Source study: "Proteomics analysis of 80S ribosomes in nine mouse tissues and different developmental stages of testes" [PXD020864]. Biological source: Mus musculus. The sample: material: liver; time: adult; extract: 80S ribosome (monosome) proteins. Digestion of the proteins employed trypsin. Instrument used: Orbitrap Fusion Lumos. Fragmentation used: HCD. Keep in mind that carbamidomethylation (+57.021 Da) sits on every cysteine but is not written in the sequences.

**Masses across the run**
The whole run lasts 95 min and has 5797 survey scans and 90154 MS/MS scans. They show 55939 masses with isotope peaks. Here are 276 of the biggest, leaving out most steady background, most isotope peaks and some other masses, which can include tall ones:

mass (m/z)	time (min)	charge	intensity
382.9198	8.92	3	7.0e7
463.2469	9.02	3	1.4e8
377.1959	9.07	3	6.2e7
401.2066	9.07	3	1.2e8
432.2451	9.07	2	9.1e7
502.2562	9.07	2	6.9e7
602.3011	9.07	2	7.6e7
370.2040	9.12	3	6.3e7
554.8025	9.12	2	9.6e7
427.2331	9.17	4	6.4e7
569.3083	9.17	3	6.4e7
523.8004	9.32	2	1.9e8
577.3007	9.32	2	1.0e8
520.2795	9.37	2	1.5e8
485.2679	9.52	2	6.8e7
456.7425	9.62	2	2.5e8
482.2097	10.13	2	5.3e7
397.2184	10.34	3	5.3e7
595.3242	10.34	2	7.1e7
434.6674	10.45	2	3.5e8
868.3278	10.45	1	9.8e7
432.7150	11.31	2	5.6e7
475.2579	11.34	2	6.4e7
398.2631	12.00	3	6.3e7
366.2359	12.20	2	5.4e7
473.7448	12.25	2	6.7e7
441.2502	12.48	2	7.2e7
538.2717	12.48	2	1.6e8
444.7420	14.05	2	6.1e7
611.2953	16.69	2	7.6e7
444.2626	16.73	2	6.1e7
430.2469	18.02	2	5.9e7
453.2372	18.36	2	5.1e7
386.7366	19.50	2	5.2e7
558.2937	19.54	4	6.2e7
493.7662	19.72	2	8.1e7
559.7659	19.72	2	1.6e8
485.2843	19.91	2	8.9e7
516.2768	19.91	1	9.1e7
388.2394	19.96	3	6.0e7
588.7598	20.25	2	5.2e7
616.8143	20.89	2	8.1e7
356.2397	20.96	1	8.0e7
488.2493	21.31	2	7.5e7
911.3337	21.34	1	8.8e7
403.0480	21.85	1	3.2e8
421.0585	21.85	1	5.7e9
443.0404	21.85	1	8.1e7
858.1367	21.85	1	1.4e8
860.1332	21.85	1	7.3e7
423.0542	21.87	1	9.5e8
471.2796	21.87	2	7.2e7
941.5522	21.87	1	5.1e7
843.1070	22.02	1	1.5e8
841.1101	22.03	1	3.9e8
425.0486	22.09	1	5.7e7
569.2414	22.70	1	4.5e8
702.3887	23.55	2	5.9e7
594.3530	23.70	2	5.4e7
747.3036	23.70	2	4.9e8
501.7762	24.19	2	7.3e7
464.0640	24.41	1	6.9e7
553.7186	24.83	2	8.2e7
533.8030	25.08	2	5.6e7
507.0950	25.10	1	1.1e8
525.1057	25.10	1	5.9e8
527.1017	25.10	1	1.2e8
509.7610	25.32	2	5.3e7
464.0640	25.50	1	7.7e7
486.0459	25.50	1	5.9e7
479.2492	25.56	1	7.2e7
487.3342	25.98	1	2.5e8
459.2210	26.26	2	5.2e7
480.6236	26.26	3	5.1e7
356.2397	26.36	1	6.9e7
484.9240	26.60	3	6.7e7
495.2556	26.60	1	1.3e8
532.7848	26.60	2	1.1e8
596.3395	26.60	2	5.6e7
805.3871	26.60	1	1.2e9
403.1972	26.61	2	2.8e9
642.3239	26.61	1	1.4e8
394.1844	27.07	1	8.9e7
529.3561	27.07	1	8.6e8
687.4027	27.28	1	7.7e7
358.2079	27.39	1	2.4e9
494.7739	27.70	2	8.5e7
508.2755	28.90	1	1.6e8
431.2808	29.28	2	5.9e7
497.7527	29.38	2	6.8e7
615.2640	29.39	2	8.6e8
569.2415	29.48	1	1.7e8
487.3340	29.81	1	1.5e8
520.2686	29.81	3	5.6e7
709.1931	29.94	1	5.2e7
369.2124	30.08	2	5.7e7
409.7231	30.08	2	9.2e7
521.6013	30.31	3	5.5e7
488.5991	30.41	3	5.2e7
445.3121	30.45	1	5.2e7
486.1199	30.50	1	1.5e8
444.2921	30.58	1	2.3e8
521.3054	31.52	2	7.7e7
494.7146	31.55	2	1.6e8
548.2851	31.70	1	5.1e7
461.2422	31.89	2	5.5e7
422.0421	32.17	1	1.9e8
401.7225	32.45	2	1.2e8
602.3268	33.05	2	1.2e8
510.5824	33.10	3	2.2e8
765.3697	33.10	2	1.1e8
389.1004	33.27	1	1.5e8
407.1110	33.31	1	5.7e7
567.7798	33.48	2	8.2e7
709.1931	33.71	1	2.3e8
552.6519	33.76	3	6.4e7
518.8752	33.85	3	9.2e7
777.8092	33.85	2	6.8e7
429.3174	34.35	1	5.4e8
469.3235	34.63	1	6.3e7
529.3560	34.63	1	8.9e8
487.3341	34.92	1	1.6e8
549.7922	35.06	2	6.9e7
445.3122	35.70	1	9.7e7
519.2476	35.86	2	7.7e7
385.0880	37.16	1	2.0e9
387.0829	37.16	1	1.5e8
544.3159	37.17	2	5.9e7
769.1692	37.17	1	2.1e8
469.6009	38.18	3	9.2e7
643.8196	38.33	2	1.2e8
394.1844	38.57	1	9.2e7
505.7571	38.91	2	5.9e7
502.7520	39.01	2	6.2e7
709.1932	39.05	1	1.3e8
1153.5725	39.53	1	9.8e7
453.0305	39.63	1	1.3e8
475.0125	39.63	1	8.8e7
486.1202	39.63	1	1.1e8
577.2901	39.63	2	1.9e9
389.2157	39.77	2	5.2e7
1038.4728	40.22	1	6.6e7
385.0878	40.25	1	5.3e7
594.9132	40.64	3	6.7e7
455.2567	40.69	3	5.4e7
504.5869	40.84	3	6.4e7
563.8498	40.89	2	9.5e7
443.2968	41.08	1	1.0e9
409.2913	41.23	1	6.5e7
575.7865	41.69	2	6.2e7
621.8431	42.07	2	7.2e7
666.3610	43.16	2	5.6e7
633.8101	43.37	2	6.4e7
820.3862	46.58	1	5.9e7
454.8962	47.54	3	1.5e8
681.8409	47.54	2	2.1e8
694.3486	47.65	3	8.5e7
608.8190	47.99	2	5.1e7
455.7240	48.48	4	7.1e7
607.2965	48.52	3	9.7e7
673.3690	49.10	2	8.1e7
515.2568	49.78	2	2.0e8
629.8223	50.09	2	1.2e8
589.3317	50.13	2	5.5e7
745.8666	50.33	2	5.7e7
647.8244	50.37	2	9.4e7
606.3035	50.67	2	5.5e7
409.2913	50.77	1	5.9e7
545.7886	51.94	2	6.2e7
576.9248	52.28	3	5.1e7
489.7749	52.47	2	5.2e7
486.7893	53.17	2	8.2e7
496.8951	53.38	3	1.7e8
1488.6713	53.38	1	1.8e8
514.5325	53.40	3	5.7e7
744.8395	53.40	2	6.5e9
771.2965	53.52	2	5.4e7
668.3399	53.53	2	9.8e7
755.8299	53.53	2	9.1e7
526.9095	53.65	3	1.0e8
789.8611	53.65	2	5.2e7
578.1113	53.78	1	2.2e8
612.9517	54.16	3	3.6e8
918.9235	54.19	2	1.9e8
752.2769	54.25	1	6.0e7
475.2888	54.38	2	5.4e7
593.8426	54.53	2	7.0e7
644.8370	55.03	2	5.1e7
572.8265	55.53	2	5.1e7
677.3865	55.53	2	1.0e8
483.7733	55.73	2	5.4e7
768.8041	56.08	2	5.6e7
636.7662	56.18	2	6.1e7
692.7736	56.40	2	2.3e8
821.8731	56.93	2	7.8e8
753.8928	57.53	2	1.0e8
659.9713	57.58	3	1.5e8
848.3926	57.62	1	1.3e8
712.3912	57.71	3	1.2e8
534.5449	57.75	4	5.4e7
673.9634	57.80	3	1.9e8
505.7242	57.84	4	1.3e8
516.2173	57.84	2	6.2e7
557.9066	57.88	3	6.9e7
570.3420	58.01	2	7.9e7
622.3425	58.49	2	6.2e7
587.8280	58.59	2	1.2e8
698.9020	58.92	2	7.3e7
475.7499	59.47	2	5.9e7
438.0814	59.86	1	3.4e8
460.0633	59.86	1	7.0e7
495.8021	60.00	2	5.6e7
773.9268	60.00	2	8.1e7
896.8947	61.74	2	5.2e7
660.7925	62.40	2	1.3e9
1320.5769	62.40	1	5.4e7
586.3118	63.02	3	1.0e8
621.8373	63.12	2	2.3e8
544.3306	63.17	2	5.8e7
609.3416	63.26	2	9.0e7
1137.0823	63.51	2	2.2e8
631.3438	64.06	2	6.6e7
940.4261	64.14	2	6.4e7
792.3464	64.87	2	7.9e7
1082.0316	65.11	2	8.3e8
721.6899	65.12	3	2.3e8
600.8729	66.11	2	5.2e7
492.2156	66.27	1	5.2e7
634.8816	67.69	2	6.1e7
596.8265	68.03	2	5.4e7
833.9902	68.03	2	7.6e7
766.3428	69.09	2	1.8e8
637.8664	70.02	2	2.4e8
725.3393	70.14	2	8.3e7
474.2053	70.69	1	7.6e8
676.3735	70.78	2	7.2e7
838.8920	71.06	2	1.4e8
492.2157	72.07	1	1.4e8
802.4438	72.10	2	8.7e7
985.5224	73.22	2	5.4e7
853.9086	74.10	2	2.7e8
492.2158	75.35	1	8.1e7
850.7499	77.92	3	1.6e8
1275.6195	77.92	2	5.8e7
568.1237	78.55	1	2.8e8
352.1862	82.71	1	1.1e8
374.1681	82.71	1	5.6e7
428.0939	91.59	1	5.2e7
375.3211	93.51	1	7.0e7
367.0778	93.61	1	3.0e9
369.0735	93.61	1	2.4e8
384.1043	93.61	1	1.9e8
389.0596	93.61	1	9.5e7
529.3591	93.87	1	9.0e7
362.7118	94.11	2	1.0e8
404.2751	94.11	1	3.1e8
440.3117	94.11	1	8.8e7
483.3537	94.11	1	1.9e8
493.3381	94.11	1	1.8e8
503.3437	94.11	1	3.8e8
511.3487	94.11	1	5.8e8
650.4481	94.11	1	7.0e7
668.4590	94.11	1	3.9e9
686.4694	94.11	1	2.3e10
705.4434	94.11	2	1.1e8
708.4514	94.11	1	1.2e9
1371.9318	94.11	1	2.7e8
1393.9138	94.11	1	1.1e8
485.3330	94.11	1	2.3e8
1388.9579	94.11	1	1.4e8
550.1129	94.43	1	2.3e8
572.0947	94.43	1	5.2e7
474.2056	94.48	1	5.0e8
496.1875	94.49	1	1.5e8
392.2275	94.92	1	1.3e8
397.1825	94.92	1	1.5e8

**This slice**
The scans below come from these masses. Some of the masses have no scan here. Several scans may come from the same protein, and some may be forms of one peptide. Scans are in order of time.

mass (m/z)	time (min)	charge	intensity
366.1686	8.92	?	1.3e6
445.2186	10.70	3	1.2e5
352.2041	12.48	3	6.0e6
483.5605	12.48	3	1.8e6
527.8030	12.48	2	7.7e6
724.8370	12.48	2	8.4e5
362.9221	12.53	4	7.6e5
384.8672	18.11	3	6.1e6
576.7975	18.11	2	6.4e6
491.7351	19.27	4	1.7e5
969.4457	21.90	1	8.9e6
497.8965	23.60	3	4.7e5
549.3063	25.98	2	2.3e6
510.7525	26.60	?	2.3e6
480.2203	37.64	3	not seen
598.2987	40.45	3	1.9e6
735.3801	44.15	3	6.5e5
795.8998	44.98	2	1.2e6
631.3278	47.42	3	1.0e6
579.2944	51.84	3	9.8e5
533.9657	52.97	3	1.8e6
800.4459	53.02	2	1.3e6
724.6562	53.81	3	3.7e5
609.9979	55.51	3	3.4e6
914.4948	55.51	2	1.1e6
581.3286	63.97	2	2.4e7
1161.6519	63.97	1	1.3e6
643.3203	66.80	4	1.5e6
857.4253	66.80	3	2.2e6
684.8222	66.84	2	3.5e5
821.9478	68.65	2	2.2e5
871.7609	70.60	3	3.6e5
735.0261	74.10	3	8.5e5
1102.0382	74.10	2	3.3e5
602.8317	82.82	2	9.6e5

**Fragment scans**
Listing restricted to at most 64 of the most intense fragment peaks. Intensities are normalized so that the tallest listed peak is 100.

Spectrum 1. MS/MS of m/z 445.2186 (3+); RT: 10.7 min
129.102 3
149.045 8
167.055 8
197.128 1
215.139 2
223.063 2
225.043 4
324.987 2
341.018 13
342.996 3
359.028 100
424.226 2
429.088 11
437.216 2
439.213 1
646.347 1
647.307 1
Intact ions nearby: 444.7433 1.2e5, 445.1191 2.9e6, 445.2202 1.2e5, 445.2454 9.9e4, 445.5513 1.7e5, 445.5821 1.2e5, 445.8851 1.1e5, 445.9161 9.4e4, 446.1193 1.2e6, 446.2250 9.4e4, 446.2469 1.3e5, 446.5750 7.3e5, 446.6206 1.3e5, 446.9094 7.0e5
Interpretation: EAEWKKEEER (0.60)
From: DDRGK domain-containing protein 1 (Ddrgk1, Q80WW9), if the peptide is right
Peak assignments: 439.21 = prec-H2O^3+

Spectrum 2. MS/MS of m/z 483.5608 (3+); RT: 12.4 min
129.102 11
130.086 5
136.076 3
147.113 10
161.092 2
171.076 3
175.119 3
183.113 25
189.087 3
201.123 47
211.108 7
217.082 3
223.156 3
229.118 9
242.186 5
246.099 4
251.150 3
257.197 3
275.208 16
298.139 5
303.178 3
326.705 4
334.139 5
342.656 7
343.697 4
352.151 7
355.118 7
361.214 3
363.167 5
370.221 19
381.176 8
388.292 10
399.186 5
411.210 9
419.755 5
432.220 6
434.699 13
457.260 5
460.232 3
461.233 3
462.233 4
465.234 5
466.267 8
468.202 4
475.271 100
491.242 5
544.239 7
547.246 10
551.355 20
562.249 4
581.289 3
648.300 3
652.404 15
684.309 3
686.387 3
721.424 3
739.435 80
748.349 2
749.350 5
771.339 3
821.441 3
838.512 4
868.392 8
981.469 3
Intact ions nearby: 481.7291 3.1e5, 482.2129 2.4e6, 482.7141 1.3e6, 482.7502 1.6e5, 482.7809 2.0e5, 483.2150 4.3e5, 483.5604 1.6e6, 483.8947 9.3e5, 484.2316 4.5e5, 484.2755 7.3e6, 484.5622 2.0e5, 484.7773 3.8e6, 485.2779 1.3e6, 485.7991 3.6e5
Interpretation: GCHILPSHDEGAR (0.90)
From: Polymeric immunoglobulin receptor (Pigr, O70570)
Peak assignments: 175.12 = y1, 303.18 = y3, 334.14 = y6-NH3^2+, 342.66 = y6^2+, 355.12 = b3, 411.21 = y11^3+, 432.22 = y4, 434.70 = y8^2+, 468.20 = b4, 491.24 = y9^2+, 547.25 = y5, 581.29 = b5, 684.31 = y6, 771.34 = y7, 868.39 = y8, 981.47 = y9
Further peaks fit a co-eluting peptide: EVSTYIKK (2+), giving 147.11 = y1, 229.12 = b2, 275.21 = y2, 388.29 = y3, 551.36 = y4, 652.40 = y5, 739.44 = y6, 821.44 = b7

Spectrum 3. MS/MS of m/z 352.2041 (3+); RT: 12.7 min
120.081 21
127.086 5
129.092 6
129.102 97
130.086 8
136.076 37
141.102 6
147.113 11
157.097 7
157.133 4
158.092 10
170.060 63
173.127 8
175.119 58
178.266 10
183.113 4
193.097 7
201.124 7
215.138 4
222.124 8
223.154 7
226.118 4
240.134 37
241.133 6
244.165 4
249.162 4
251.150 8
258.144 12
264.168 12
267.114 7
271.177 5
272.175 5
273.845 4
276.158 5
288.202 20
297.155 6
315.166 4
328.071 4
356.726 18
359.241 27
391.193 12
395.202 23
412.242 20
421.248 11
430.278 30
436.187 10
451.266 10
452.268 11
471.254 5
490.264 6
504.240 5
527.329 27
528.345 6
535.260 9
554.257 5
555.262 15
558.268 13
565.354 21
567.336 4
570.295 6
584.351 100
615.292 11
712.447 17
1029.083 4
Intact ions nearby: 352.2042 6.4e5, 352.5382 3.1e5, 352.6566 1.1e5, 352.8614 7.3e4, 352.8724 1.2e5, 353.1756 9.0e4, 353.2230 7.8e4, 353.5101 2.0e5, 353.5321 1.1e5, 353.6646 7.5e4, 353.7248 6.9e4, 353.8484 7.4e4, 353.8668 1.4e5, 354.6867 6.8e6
Interpretation: GGVEKGPAALR (0.99)
From: Arginase-1 (Arg1, Q61176)
Peak assignments: 158.09 = y1-NH3, 175.12 = y1, 226.12 = int GPA, 240.13 = int PAA, 264.17 = y5^2+, 271.18 = y2-NH3, 288.20 = y2, 297.16 = int GPAA, 315.17 = int EKG, 356.73 = y7^2+, 359.24 = y3, 412.24 = y8-H2O^2+, 421.25 = y8^2+, 430.28 = y4, 471.25 = b5, 527.33 = y5, 584.35 = y6, 712.45 = y7

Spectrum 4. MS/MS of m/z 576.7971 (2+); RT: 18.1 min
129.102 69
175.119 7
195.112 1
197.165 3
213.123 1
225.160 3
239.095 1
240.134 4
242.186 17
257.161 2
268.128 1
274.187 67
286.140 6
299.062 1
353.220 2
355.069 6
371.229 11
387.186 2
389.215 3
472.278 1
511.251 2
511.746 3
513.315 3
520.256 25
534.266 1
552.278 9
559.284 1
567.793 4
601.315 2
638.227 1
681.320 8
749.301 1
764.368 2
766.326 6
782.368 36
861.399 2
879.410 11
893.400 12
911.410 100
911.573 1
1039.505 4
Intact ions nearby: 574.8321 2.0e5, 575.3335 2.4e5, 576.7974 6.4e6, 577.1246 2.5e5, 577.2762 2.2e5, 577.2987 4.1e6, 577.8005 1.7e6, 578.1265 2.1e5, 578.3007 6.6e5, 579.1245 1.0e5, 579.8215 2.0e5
Interpretation: LKETEYDVR (0.99)
From: Arginase-1 (Arg1, Q61176)
Peak assignments: 175.12 = y1, 225.16 = b2-NH3, 242.19 = b2, 257.16 = y2-NH3, 268.13 = y4-NH3^2+, 274.19 = y2, 353.22 = b3-H2O, 371.23 = b3, 389.22 = y3, 472.28 = b4, 511.25 = y8-H2O^2+, 511.75 = y8-NH3^2+, 520.26 = y8^2+, 534.27 = y4-H2O, 552.28 = y4, 567.79 = prec-H2O^2+, 601.32 = b5, 681.32 = y5, 782.37 = y6, 861.40 = b7-H2O, 879.41 = b7, 893.40 = y7-H2O, 911.41 = y7, 1039.51 = y8

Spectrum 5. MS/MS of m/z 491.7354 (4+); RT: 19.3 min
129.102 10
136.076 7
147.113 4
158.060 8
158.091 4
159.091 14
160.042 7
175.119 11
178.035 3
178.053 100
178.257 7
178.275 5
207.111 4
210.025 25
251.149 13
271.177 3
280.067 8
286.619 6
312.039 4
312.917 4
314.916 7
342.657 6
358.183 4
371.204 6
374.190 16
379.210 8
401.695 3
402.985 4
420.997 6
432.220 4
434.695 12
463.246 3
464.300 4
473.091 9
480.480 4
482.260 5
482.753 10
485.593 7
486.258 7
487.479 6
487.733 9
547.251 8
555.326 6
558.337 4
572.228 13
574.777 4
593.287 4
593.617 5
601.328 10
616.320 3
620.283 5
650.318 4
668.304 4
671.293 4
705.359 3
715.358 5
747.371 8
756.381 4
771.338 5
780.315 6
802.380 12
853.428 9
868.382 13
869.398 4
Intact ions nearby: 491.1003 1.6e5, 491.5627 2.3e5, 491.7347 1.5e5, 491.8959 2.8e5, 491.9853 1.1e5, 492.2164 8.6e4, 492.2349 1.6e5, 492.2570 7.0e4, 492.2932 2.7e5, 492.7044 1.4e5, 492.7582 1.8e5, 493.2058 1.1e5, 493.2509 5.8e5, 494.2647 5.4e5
Against scan 2, the neutral mass is about 515.25 Da heavier. Recurring here: that scan's y1, y4, y5, y6^2+, y7, y8 and y8^2+.
Interpretation: WSNKGCHILPSHDEGAR (0.99)
From: Polymeric immunoglobulin receptor (Pigr, O70570)
Peak assignments: 158.09 = y1-NH3, 159.09 = imm. W, 175.12 = y1, 342.66 = y6^2+, 432.22 = y4, 434.70 = y8^2+, 487.48 = prec-NH3^4+, 487.73 = prec-NH3^4+ isotope, 547.25 = y5, 593.29 = y16^3+, 593.62 = y16^3+ isotope, 616.32 = y11^2+, 771.34 = y7, 868.38 = y8

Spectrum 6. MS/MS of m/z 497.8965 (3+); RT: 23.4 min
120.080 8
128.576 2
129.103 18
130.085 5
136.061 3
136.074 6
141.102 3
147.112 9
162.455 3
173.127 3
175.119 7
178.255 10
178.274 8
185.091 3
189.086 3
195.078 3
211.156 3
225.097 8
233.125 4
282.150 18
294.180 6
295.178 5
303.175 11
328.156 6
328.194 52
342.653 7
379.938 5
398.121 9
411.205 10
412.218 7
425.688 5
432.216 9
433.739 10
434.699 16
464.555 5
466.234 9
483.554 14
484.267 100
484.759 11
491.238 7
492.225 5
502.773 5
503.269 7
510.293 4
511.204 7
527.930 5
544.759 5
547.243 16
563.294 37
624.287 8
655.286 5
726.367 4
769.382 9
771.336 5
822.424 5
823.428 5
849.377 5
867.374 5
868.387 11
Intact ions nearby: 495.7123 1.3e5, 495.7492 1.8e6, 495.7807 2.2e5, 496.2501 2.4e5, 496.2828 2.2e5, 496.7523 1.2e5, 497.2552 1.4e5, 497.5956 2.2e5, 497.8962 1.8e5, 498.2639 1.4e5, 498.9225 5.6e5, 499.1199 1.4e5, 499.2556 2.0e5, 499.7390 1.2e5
Against scan 2, the neutral mass is about 43.01 Da heavier. Recurring here: scan 2's y4, y5, y6^2+, y7, y8, y8^2+, y9^2+ and y11^3+. Shifted by that mass: that scan's b3 to 398.12, b4 to 511.20, b5 to 624.29.
Interpretation: (carb)-GCHILPSHDEGAR (0.75)
From: Polymeric immunoglobulin receptor (Pigr, O70570), if the peptide is right
Peak assignments: 175.12 = y1, 303.18 = y3, 342.65 = y6^2+, 398.12 = b3, 411.21 = y11^3+, 425.69 = y8-H2O^2+, 432.22 = y4, 434.70 = y8^2+, 491.24 = y9^2+, 511.20 = b4, 547.24 = y5, 624.29 = b5, 771.34 = y7, 868.39 = y8

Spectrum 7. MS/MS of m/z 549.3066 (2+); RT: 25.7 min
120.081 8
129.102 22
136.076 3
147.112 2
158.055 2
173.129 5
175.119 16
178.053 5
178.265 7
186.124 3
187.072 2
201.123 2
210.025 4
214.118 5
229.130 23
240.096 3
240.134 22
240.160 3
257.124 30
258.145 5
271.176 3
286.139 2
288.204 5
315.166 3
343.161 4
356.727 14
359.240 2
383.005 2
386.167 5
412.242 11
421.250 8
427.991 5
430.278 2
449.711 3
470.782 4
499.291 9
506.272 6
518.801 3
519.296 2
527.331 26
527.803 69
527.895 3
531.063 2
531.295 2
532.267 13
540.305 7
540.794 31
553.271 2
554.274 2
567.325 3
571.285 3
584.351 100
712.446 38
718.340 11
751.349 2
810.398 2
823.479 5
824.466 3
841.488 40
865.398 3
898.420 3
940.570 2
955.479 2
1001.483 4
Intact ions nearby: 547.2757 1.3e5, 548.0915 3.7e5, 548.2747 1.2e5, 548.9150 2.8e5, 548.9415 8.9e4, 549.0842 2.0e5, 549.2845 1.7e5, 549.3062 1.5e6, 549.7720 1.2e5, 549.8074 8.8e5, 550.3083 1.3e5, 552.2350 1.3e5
Against scan 3, the neutral mass is about 43.01 Da heavier. Recurring here: that scan's y2, y3, y4, y5, y6, y7, y7^2+ and y8^2+.
Interpretation: (carb)-GGVEKGPAALR (0.85)
From: Arginase-1 (Arg1, Q61176)
Peak assignments: 158.06 = b2, 175.12 = y1, 186.12 = int KG, 229.13 = a3, 240.13 = int PAA, 257.12 = b3, 258.15 = int EK, 271.18 = y2-NH3, 286.14 = int GVE, 288.20 = y2, 315.17 = int EKG, 356.73 = y7^2+, 359.24 = y3, 386.17 = b4, 412.24 = y8-H2O^2+, 421.25 = y8^2+, 430.28 = y4, 470.78 = y9^2+, 499.29 = y10^2+, 527.33 = y5, 540.31 = prec-H2O^2+, 540.79 = prec-NH3^2+, 553.27 = b6-H2O, 567.33 = y6-NH3, 571.29 = b6, 584.35 = y6, 712.45 = y7, 823.48 = y8-H2O, 824.47 = y8-NH3, 841.49 = y8

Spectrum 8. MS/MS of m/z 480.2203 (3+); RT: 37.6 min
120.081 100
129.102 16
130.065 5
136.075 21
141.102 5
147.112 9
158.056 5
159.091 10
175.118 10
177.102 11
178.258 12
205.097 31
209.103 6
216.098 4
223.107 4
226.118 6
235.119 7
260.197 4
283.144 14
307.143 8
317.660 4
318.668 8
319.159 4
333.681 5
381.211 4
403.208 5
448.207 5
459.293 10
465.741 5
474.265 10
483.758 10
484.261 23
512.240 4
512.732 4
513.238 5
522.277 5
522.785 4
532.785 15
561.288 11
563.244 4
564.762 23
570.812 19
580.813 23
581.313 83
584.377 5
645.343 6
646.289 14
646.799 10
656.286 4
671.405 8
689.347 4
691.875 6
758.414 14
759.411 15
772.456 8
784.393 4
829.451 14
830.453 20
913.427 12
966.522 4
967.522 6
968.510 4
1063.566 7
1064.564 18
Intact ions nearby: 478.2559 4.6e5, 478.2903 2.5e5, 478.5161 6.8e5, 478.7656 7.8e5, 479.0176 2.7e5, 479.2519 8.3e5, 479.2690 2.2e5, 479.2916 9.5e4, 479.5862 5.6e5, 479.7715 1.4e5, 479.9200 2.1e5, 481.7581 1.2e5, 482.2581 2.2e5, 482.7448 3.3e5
Interpretation: FYSQEKYWCK (0.99)
From: Polymeric immunoglobulin receptor (Pigr, O70570)
Peak assignments: 120.08 = imm. F, 129.10 = y1-H2O, 136.08 = imm. Y, 147.11 = y1, 159.09 = imm. W, 283.14 = a2, 307.14 = y2, 448.21 = y6-H2O^2+, 512.24 = y7-H2O^2+, 512.73 = y7-NH3^2+, 513.24 = y7-NH3^2+ isotope, 564.76 = y8^2+, 646.29 = y9^2+, 656.29 = y4, 784.39 = y5, 913.43 = y6
Further peaks fit a co-eluting peptide: FGAPPHAGGGIGLER (3+), giving 175.12 = y1, 205.10 = b2, 474.27 = y4, 758.41 = y8, 829.45 = y9, 1063.57 = y11

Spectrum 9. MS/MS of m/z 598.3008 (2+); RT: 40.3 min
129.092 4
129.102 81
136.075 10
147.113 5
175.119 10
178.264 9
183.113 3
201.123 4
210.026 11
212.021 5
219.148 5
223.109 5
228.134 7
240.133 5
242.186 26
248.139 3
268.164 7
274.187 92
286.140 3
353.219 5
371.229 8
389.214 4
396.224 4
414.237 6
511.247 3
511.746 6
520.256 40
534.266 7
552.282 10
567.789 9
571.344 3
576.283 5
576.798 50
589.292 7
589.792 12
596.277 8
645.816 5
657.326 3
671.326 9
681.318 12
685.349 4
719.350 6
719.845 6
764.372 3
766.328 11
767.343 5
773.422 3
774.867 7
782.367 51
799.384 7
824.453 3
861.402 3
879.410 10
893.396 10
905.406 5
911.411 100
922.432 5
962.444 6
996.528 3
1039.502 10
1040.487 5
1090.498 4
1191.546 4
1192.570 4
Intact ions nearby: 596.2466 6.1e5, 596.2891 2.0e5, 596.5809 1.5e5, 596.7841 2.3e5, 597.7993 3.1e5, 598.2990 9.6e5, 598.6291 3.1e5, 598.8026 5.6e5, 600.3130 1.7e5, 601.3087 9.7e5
Relative to scan 4, the neutral mass is about 43.01 Da heavier. The peaks in common include that scan's y2, y3, y4, y5, y6, y7, y8 and y8^2+. Moved by the same mass: scan 4's b3 to 414.24.
Interpretation: (carb)-LKETEYDVR (0.85)
From: Arginase-1 (Arg1, Q61176)
Peak assignments: 129.10 = a1, 136.08 = imm. Y, 175.12 = y1, 268.16 = b2-NH3, 274.19 = y2, 389.21 = y3, 396.22 = b3-H2O, 414.24 = b3, 511.25 = b8^2+, 511.75 = y8-NH3^2+, 520.26 = y8^2+, 534.27 = y4-H2O, 552.28 = y4, 589.29 = prec-H2O^2+, 589.79 = prec-NH3^2+, 681.32 = y5, 782.37 = y6, 893.40 = y7-H2O, 911.41 = y7, 1039.50 = y8

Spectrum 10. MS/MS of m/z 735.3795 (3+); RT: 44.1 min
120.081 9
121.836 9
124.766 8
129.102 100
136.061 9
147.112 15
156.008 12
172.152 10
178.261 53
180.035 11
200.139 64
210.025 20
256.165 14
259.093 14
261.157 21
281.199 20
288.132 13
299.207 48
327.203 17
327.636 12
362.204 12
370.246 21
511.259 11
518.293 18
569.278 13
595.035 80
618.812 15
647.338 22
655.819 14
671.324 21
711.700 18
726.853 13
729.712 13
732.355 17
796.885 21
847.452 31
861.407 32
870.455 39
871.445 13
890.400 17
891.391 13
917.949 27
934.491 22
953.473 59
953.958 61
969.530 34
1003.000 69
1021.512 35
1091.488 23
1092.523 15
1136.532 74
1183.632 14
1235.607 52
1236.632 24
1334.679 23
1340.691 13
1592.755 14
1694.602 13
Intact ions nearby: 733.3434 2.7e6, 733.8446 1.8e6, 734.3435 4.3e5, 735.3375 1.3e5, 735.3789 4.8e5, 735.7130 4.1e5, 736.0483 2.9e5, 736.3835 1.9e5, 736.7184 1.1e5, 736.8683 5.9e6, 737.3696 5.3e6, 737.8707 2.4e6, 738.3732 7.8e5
Interpretation: AKVALEEEVVDSSISEKENK (0.99)
From: Polymeric immunoglobulin receptor (Pigr, O70570)
Peak assignments: 129.10 = y1-H2O, 147.11 = y1, 200.14 = b2, 259.09 = int EE, 261.16 = y2, 281.20 = b3-H2O, 299.21 = b3, 362.20 = b7-H2O^2+, 370.25 = b4, 511.26 = y9^2+, 518.29 = y4, 647.34 = y5, 711.70 = y19^3+, 729.71 = prec-NH3^3+, 732.36 = y13^2+, 796.89 = y14^2+, 847.45 = y7, 861.41 = y15^2+, 870.46 = b8, 917.95 = y16^2+, 934.49 = y8, 953.47 = y17^2+, 969.53 = b9, 1003.00 = y18^2+, 1021.51 = y9, 1136.53 = y10, 1183.63 = b11, 1235.61 = y11, 1334.68 = y12, 1592.76 = y14

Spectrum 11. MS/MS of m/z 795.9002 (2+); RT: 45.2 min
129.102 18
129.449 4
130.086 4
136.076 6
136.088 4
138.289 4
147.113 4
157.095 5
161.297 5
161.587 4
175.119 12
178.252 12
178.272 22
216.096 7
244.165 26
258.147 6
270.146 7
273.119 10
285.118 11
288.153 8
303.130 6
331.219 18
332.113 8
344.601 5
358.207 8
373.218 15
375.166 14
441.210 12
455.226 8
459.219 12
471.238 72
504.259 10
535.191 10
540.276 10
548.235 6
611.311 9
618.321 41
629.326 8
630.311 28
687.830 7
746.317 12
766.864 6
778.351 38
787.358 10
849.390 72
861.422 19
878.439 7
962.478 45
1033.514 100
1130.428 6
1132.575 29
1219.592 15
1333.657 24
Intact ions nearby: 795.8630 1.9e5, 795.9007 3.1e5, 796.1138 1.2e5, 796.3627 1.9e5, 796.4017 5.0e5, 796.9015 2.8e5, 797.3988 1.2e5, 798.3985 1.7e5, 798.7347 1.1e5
Interpretation: GVTGGSVAIACPYNPK (0.99)
From: Polymeric immunoglobulin receptor (Pigr, O70570)
Peak assignments: 129.10 = a2, 130.09 = y1-NH3, 136.08 = imm. Y, 147.11 = y1, 157.10 = b2, 216.10 = int TGG, 244.17 = y2, 258.15 = b3, 303.13 = int TGGS, 358.21 = y3, 375.17 = int PYN, 441.21 = b6-H2O, 459.22 = b6, 540.28 = b7-H2O, 611.31 = b8-H2O, 618.32 = y5, 629.33 = b8, 630.31 = y12-NH3^2+, 778.35 = y6, 849.39 = y7, 962.48 = y8, 1033.51 = y9, 1132.58 = y10, 1219.59 = y11, 1333.66 = y13

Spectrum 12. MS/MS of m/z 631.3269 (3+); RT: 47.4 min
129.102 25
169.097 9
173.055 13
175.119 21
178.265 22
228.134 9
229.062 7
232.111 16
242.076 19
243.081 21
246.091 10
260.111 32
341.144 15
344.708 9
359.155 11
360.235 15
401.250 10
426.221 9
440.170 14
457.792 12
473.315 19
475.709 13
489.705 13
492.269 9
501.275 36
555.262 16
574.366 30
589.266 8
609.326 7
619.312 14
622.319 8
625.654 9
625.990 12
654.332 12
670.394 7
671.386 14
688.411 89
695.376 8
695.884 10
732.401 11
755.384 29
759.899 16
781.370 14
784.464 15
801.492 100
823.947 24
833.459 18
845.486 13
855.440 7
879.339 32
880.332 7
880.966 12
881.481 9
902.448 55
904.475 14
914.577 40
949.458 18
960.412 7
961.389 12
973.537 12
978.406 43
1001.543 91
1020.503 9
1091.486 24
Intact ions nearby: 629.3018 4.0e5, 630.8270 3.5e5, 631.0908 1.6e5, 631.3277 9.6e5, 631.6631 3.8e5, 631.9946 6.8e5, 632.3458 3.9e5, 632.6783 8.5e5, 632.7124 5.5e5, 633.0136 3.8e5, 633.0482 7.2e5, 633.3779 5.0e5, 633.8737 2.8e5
Interpretation: MNKETCDVIINTLGKR (0.99)
From: Polymeric immunoglobulin receptor (Pigr, O70570)
Peak assignments: 175.12 = y1, 228.13 = int IN, 229.06 = b2-NH3, 246.09 = b2, 344.71 = y6^2+, 360.24 = y3, 401.25 = y7^2+, 440.17 = b7^2+, 457.79 = y8^2+, 473.32 = y4, 489.71 = b8^2+, 574.37 = y5, 625.65 = prec-NH3^3+, 625.99 = prec-NH3^3+ isotope, 670.39 = y6-H2O, 671.39 = y6-NH3, 688.41 = y6, 695.38 = y12^2+, 695.88 = y12^2+ isotope, 759.90 = y13^2+, 784.46 = y7-NH3, 801.49 = y7, 823.95 = y14^2+, 879.34 = b7, 880.97 = y15^2+, 914.58 = y8, 978.41 = b8, 1091.49 = b9

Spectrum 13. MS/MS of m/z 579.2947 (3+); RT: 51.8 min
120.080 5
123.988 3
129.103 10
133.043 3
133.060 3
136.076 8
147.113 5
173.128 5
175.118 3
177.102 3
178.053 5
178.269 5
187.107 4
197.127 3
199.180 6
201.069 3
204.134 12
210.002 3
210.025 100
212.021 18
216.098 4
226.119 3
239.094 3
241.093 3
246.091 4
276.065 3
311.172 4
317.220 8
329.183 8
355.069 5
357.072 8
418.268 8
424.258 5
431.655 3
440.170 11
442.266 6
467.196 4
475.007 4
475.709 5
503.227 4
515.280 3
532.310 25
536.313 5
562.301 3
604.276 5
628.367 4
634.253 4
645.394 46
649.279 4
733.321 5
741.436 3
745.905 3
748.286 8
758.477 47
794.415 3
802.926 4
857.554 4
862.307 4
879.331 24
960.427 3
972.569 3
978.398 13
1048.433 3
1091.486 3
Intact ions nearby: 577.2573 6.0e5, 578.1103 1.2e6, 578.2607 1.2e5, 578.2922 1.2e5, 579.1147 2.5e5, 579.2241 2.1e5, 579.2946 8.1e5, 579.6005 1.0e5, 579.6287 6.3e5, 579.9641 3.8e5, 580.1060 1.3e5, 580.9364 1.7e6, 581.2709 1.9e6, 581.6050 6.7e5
Compared with scan 12, the neutral mass is about 156.10 Da lighter. The peaks in common include scan 12's b2, b7, b7^2+, b8 and b9. Moved by the same mass: that scan's y3 to 204.13 (y2 here), y4 to 317.22 (y3 here), y5 to 418.27 (y4 here), y6 to 532.31 (y5 here), y7 to 645.39 (y6 here).
Interpretation: MNKETCDVIINTLGK (0.99)
From: Polymeric immunoglobulin receptor (Pigr, O70570)
Peak assignments: 129.10 = y1-H2O, 133.04 = imm. C(cam), 147.11 = y1, 187.11 = y2-NH3, 204.13 = y2, 216.10 = int NT, 246.09 = b2, 276.07 = int CD, 311.17 = int INT-H2O, 317.22 = y3, 329.18 = int INT, 418.27 = y4, 431.66 = b7-NH3^2+, 440.17 = b7^2+, 442.27 = int IINT, 503.23 = b4, 515.28 = y5-NH3, 532.31 = y5, 604.28 = b5, 628.37 = y6-NH3, 645.39 = y6, 745.91 = y13^2+, 758.48 = y7, 794.42 = y14-NH3^2+, 802.93 = y14^2+, 857.55 = y8, 862.31 = b7-NH3, 879.33 = b7, 972.57 = y9, 978.40 = b8, 1091.49 = b9

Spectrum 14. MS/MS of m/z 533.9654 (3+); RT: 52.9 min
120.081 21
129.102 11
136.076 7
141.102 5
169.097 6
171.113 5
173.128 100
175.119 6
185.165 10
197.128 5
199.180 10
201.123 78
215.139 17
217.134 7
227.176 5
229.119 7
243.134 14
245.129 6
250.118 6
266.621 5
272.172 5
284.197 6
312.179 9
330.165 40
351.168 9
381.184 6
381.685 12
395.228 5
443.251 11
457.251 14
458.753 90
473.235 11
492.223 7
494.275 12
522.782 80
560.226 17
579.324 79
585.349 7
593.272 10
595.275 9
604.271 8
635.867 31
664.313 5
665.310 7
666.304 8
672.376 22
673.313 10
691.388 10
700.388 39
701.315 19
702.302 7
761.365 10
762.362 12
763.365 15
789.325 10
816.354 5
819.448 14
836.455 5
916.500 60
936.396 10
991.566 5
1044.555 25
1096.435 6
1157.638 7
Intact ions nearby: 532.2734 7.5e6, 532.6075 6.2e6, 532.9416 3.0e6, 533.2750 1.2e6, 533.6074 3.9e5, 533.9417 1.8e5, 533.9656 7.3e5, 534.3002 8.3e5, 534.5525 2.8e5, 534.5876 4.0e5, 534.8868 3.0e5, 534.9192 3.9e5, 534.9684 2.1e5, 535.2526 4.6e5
Interpretation: SLEIIGAPFSKGQPR (0.99)
From: Arginase-1 (Arg1, Q61176)
Peak assignments: 120.08 = imm. F, 141.10 = int AP-CO, 169.10 = int AP, 171.11 = int IG, 173.13 = a2, 175.12 = y1, 199.18 = int II-CO, 201.12 = b2, 215.14 = int LE-CO, 217.13 = int PF-CO, 227.18 = int II, 243.13 = int LE, 245.13 = int PF, 272.17 = y2, 284.20 = int IIG, 330.17 = b3, 443.25 = b4, 457.25 = y4, 458.75 = y8^2+, 494.28 = y9^2+, 522.78 = y10^2+, 579.32 = y11^2+, 585.35 = y5, 635.87 = y12^2+, 672.38 = y6, 691.39 = y13-H2O^2+, 700.39 = y13^2+, 819.45 = y7, 916.50 = y8, 1044.56 = y10, 1157.64 = y11
Further peaks fit a co-eluting peptide: HYCVILDPMGPDGK (3+), giving 473.24 = y5, 560.23 = b4, 673.31 = b5, 816.35 = y8

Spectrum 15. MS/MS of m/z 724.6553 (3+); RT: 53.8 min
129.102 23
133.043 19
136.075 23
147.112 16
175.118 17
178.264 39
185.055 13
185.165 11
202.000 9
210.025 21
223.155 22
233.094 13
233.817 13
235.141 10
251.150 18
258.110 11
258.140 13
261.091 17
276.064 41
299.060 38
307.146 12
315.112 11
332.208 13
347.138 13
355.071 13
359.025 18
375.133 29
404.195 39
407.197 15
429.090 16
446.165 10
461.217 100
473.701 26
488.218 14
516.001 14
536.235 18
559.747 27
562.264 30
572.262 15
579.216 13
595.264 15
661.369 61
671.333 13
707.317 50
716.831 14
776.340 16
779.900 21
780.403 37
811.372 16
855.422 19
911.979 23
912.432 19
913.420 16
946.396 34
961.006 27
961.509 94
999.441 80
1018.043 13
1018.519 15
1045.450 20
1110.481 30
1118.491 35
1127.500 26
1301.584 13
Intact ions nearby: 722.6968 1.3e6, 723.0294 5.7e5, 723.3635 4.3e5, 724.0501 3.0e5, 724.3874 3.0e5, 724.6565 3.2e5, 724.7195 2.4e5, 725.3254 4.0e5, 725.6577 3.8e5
Interpretation: CDVAKEQDVQSTFQEMEK (0.99)
From: 3-oxoacyl-[acyl-carrier-protein] reductase (Cbr4, Q91VT4)
Peak assignments: 129.10 = y1-H2O, 133.04 = a1, 147.11 = y1, 258.14 = y2-H2O, 276.06 = b2, 347.14 = a3, 375.13 = b3, 407.20 = y3, 446.17 = b4, 473.70 = b8^2+, 536.24 = y4, 811.37 = y6, 946.40 = b8, 999.44 = y8, 1045.45 = b9, 1110.48 = y9-NH3, 1127.50 = y9

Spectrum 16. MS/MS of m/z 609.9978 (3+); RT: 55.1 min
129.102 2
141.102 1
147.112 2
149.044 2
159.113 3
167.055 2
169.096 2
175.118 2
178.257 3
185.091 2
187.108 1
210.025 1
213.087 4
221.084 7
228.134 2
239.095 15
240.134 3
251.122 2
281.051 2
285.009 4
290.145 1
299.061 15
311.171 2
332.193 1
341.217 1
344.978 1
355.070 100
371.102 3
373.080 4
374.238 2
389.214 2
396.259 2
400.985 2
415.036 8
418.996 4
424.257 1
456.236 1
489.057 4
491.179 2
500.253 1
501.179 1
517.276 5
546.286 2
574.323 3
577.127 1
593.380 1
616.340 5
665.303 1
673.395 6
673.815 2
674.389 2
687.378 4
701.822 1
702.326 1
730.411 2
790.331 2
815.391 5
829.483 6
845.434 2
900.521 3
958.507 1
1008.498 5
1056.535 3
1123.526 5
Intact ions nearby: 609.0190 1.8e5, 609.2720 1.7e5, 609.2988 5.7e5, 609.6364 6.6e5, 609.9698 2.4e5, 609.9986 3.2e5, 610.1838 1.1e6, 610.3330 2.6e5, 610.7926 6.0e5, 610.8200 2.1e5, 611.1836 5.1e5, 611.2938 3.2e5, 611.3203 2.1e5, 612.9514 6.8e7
Interpretation: SVGKANEELAGVVAEVQK (0.90)
From: Arginase-1 (Arg1, Q61176)
Peak assignments: 129.10 = y1-H2O, 147.11 = y1, 159.11 = a2, 169.10 = b2-H2O, 187.11 = b2, 374.24 = y3, 500.25 = b10^2+, 574.32 = y5, 673.40 = y6, 815.39 = b8, 829.48 = y8, 900.52 = y9, 1056.54 = b11

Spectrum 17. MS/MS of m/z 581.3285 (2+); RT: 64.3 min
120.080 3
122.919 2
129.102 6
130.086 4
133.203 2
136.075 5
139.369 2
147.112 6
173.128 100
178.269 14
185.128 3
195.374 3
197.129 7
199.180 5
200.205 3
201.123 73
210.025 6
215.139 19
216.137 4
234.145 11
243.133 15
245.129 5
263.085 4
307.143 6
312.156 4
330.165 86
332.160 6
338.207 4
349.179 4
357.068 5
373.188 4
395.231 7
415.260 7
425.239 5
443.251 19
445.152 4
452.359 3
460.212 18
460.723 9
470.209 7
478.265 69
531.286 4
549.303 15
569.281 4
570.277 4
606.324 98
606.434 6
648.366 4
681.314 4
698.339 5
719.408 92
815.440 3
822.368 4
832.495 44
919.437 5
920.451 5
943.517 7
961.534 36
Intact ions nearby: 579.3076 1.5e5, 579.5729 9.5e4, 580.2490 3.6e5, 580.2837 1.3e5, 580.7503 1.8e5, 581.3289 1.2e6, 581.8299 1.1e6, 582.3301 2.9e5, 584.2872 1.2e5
Against scan 14, this peptide measures about 438.23 Da lighter. Recurring here: scan 14's b2, b3 and b4. Shifted by that mass: scan 14's y5 to 147.11 (y1 here), y6 to 234.15 (y2 here), y8 to 478.27 (y4 here), y10 to 606.32 (y6 here), y11 to 719.41 (y7 here).
Interpretation: SLEIIGAPFSK (0.99)
From: Arginase-1 (Arg1, Q61176)
Peak assignments: 120.08 = imm. F, 129.10 = y1-H2O, 130.09 = y1-NH3, 147.11 = y1, 173.13 = a2, 201.12 = b2, 215.14 = int LE-CO, 216.14 = y2-H2O, 234.15 = y2, 243.13 = int LE, 245.13 = int PF, 312.16 = b3-H2O, 330.17 = b3, 332.16 = int PFS, 373.19 = int GAPF, 425.24 = b4-H2O, 443.25 = b4, 478.27 = y4, 549.30 = y5, 606.32 = y6, 719.41 = y7, 832.50 = y8, 943.52 = y9-H2O, 961.53 = y9

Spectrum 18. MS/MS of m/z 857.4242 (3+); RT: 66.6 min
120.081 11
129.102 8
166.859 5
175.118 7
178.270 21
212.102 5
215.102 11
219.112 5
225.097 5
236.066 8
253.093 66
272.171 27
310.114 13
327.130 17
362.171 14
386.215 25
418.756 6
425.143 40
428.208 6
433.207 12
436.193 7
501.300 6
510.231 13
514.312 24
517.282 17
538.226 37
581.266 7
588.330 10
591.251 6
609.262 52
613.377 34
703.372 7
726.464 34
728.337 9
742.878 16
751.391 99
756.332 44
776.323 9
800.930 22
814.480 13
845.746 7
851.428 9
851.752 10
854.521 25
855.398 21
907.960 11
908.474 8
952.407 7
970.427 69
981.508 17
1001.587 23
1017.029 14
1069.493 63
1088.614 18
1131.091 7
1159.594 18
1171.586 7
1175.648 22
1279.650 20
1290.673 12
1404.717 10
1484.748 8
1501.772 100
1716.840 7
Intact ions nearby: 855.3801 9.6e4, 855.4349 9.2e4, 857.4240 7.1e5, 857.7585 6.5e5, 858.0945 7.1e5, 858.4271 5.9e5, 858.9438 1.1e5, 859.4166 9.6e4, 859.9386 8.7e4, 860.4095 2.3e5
Interpretation: DHGDLAFVDVPNDSSFQIVKNPR (0.99)
From: Arginase-1 (Arg1, Q61176)
Peak assignments: 120.08 = imm. F, 175.12 = y1, 212.10 = int PN, 215.10 = int VD, 219.11 = int AF, 225.10 = a2, 253.09 = b2, 272.17 = y2, 310.11 = b3, 327.13 = int PND, 362.17 = int FVD, 386.22 = y3, 425.14 = b4, 428.21 = b8^2+, 433.21 = int AFVD, 501.30 = y8^2+, 510.23 = a5, 514.31 = y4, 538.23 = b5, 581.27 = a6, 588.33 = y10^2+, 591.25 = b6-H2O, 609.26 = b6, 613.38 = y5, 726.46 = y6, 728.34 = a7, 742.88 = y13-NH3^2+, 751.39 = y13^2+, 756.33 = b7, 800.93 = y14^2+, 851.43 = prec-H2O^3+, 851.75 = prec-NH3^3+, 854.52 = y7, 855.40 = b8, 952.41 = b9-H2O, 970.43 = b9, 981.51 = y17^2+, 1001.59 = y8, 1017.03 = y18^2+, 1069.49 = b10, 1088.61 = y9, 1131.09 = y20^2+, 1159.59 = y21^2+, 1175.65 = y10, 1290.67 = y11, 1404.72 = y12, 1484.75 = y13-NH3, 1501.77 = y13

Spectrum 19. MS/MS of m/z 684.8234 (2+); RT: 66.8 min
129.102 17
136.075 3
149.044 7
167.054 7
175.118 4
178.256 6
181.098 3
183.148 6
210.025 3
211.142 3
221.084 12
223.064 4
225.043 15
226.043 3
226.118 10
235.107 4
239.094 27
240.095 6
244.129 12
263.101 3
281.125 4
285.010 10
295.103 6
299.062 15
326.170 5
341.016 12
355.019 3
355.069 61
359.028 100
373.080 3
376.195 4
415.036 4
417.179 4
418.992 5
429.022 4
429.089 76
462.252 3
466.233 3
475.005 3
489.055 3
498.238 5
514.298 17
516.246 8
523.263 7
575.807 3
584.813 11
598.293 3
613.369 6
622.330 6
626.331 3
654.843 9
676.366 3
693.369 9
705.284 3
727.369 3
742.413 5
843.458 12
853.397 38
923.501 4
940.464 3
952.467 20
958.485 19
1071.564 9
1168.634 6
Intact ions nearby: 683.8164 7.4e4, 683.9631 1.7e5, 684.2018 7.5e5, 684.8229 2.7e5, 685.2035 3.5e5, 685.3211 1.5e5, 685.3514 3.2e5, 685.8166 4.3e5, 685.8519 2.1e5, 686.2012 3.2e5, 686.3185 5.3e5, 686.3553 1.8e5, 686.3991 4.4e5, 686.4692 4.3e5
Interpretation: (ac)-MDKVCAVFGGSR (0.99)
From: 3-oxoacyl-[acyl-carrier-protein] reductase (Cbr4, Q91VT4)
Peak assignments: 175.12 = y1, 376.20 = y4, 417.18 = b3, 498.24 = b4-H2O, 516.25 = b4, 523.26 = y5, 598.29 = y11^2+, 622.33 = y6, 693.37 = y7, 853.40 = y8, 952.47 = y9

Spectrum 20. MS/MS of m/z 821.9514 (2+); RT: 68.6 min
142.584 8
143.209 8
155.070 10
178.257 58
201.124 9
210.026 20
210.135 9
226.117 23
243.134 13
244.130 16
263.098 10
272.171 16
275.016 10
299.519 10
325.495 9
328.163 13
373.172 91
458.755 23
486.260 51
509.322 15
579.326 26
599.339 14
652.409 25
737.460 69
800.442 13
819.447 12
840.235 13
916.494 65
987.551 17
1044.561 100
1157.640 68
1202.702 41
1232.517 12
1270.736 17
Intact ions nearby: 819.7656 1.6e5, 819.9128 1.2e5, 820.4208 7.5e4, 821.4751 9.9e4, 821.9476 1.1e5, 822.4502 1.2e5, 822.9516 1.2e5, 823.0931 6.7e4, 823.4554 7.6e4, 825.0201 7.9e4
Relative to scan 14, the neutral mass is about 43.01 Da heavier. Shared peaks include that scan's y2, y7, y8, y8^2+, y10, y11 and y11^2+. Moved by the same mass: scan 14's b2 to 244.13, b3 to 373.17, b4 to 486.26.
Interpretation: (carb)-SLEIIGAPFSKGQPR (0.90)
From: Arginase-1 (Arg1, Q61176)
Peak assignments: 226.12 = b2-H2O, 243.13 = int LE, 244.13 = b2, 272.17 = y2, 373.17 = b3, 458.76 = y8^2+, 486.26 = b4, 579.33 = y11^2+, 599.34 = b5, 819.45 = y7, 916.49 = y8, 987.55 = y9, 1044.56 = y10, 1157.64 = y11, 1270.74 = y12

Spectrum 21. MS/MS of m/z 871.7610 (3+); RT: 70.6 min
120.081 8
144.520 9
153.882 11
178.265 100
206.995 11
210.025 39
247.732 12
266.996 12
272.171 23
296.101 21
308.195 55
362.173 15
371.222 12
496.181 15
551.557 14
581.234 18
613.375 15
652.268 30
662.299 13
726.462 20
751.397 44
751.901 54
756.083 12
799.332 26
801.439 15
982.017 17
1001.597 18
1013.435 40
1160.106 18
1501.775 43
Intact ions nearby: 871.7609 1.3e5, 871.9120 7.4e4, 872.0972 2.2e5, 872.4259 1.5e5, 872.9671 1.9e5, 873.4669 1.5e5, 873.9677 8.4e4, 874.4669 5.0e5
Relative to scan 18, this peptide measures about 43.01 Da heavier. Shared peaks include that scan's y2, y5, y6, y8, y13 and y13^2+. Moved by the same mass: scan 18's b2 to 296.10, b5 to 581.23, b6 to 652.27, b7 to 799.33, b9 to 1013.44.
Interpretation: (carb)-DHGDLAFVDVPNDSSFQIVKNPR (0.80)
From: Arginase-1 (Arg1, Q61176), if the peptide is right
Peak assignments: 120.08 = imm. F, 272.17 = y2, 296.10 = b2, 362.17 = int FVD, 581.23 = b5, 613.38 = y5, 652.27 = b6, 662.30 = b12^2+, 726.46 = y6, 751.40 = y13^2+, 751.90 = y13^2+ isotope, 799.33 = b7, 1001.60 = y8, 1013.44 = b9, 1501.78 = y13

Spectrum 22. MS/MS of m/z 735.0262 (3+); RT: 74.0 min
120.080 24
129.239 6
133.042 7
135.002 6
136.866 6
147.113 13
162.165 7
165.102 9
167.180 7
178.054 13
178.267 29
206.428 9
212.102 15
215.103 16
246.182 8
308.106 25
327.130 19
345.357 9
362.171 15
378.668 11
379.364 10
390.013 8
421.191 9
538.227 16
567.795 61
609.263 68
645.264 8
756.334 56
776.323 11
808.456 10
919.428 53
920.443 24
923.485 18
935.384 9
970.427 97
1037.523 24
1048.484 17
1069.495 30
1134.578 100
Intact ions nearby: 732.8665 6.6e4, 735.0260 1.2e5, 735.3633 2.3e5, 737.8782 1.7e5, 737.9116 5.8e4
Compared with scan 18, this peptide measures about 367.19 Da lighter. Shared peaks include that scan's b5, b6, b7, b9 and b10. Moved by the same mass: that scan's y4 to 147.11 (y1 here), y5 to 246.18 (y2 here), y10 to 808.46 (y7 here), y11 to 923.49 (y8 here), y12 to 1037.52 (y9 here).
Interpretation: DHGDLAFVDVPNDSSFQIVK (0.99)
From: Arginase-1 (Arg1, Q61176)
Peak assignments: 120.08 = imm. F, 147.11 = y1, 212.10 = int PN, 215.10 = int VD, 246.18 = y2, 327.13 = int PND, 362.17 = int FVD, 378.67 = b7^2+, 538.23 = b5, 567.80 = y10^2+, 609.26 = b6, 756.33 = b7, 808.46 = y7, 923.49 = y8, 970.43 = b9, 1037.52 = y9, 1069.50 = b10, 1134.58 = y10

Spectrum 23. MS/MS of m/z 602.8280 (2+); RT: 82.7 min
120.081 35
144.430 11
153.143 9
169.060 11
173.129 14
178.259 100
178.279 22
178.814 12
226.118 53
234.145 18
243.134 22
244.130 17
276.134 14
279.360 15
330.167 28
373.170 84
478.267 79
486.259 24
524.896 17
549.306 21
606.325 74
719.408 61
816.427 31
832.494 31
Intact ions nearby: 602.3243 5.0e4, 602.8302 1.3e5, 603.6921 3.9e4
Compared with scan 17, this peptide measures about 43.00 Da heavier. Shared peaks include scan 17's y2, y4, y5, y6, y7 and y8. Shifted by that mass: that scan's b3 to 373.17, b4 to 486.26.
Interpretation: (carb)-SLEIIGAPFSK (0.90)
From: Arginase-1 (Arg1, Q61176)
Peak assignments: 120.08 = imm. F, 226.12 = b2-H2O, 234.15 = y2, 243.13 = int LE, 244.13 = b2, 373.17 = b3, 478.27 = y4, 486.26 = b4, 549.31 = y5, 606.33 = y6, 719.41 = y7, 832.49 = y8

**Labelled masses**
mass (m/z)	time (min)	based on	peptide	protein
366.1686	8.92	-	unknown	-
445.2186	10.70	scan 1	EAEWKKEEER (uncertain)	Ddrgk1, if the peptide is right
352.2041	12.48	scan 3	GGVEKGPAALR	Arg1
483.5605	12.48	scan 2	GCHILPSHDEGAR	Pigr
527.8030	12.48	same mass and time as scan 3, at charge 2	GGVEKGPAALR	Arg1
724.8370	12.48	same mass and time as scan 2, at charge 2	GCHILPSHDEGAR	Pigr
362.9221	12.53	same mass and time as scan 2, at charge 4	GCHILPSHDEGAR	Pigr
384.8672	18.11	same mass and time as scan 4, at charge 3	LKETEYDVR	Arg1
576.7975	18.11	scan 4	LKETEYDVR	Arg1
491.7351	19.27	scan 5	WSNKGCHILPSHDEGAR	Pigr
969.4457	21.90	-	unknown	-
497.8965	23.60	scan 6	(carb)-GCHILPSHDEGAR (uncertain)	Pigr, if the peptide is right
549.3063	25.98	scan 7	(carb)-GGVEKGPAALR	Arg1
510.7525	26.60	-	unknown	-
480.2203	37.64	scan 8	FYSQEKYWCK	Pigr
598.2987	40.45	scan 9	(carb)-LKETEYDVR	Arg1
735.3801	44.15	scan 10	AKVALEEEVVDSSISEKENK	Pigr
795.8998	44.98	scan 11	GVTGGSVAIACPYNPK	Pigr
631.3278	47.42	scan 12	MNKETCDVIINTLGKR	Pigr
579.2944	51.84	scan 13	MNKETCDVIINTLGK	Pigr
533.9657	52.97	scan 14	SLEIIGAPFSKGQPR	Arg1
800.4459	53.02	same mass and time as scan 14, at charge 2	SLEIIGAPFSKGQPR	Arg1
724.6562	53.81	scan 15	CDVAKEQDVQSTFQEMEK	Cbr4
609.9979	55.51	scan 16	SVGKANEELAGVVAEVQK	Arg1
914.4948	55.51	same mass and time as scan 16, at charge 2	SVGKANEELAGVVAEVQK	Arg1
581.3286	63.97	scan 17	SLEIIGAPFSK	Arg1
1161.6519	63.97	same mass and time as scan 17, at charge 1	SLEIIGAPFSK	Arg1
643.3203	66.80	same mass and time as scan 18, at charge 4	DHGDLAFVDVPNDSSFQIVKNPR	Arg1
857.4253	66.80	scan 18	DHGDLAFVDVPNDSSFQIVKNPR	Arg1
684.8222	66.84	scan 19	(ac)-MDKVCAVFGGSR	Cbr4
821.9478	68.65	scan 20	(carb)-SLEIIGAPFSKGQPR	Arg1
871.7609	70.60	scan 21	(carb)-DHGDLAFVDVPNDSSFQIVKNPR (uncertain)	Arg1, if the peptide is right
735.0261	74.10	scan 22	DHGDLAFVDVPNDSSFQIVK	Arg1
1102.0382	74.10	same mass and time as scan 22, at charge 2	DHGDLAFVDVPNDSSFQIVK	Arg1
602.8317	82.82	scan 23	(carb)-SLEIIGAPFSK	Arg1

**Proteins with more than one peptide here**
- Scans 2, 5, 8, 10, 11, 12 and 13: 7 peptides of Polymeric immunoglobulin receptor (Pigr, O70570). These scans cover residues 273-288, 360-375, 490-516 and 583-602 of its 771 residues. Scan 6 may belong here too.
- Scans 3, 4, 7, 9, 14, 16, 17, 18, 20, 22 and 23: 7 peptides of Arginase-1 (Arg1, Q61176). These scans cover residues 7-32 and 40-89 of its 323 residues. Scan 21 may belong here too.
- Scans 15 and 19: 2 peptides of 3-oxoacyl-[acyl-carrier-protein] reductase (Cbr4, Q91VT4). These scans cover residues 1-12 and 55-72 of its 236 residues.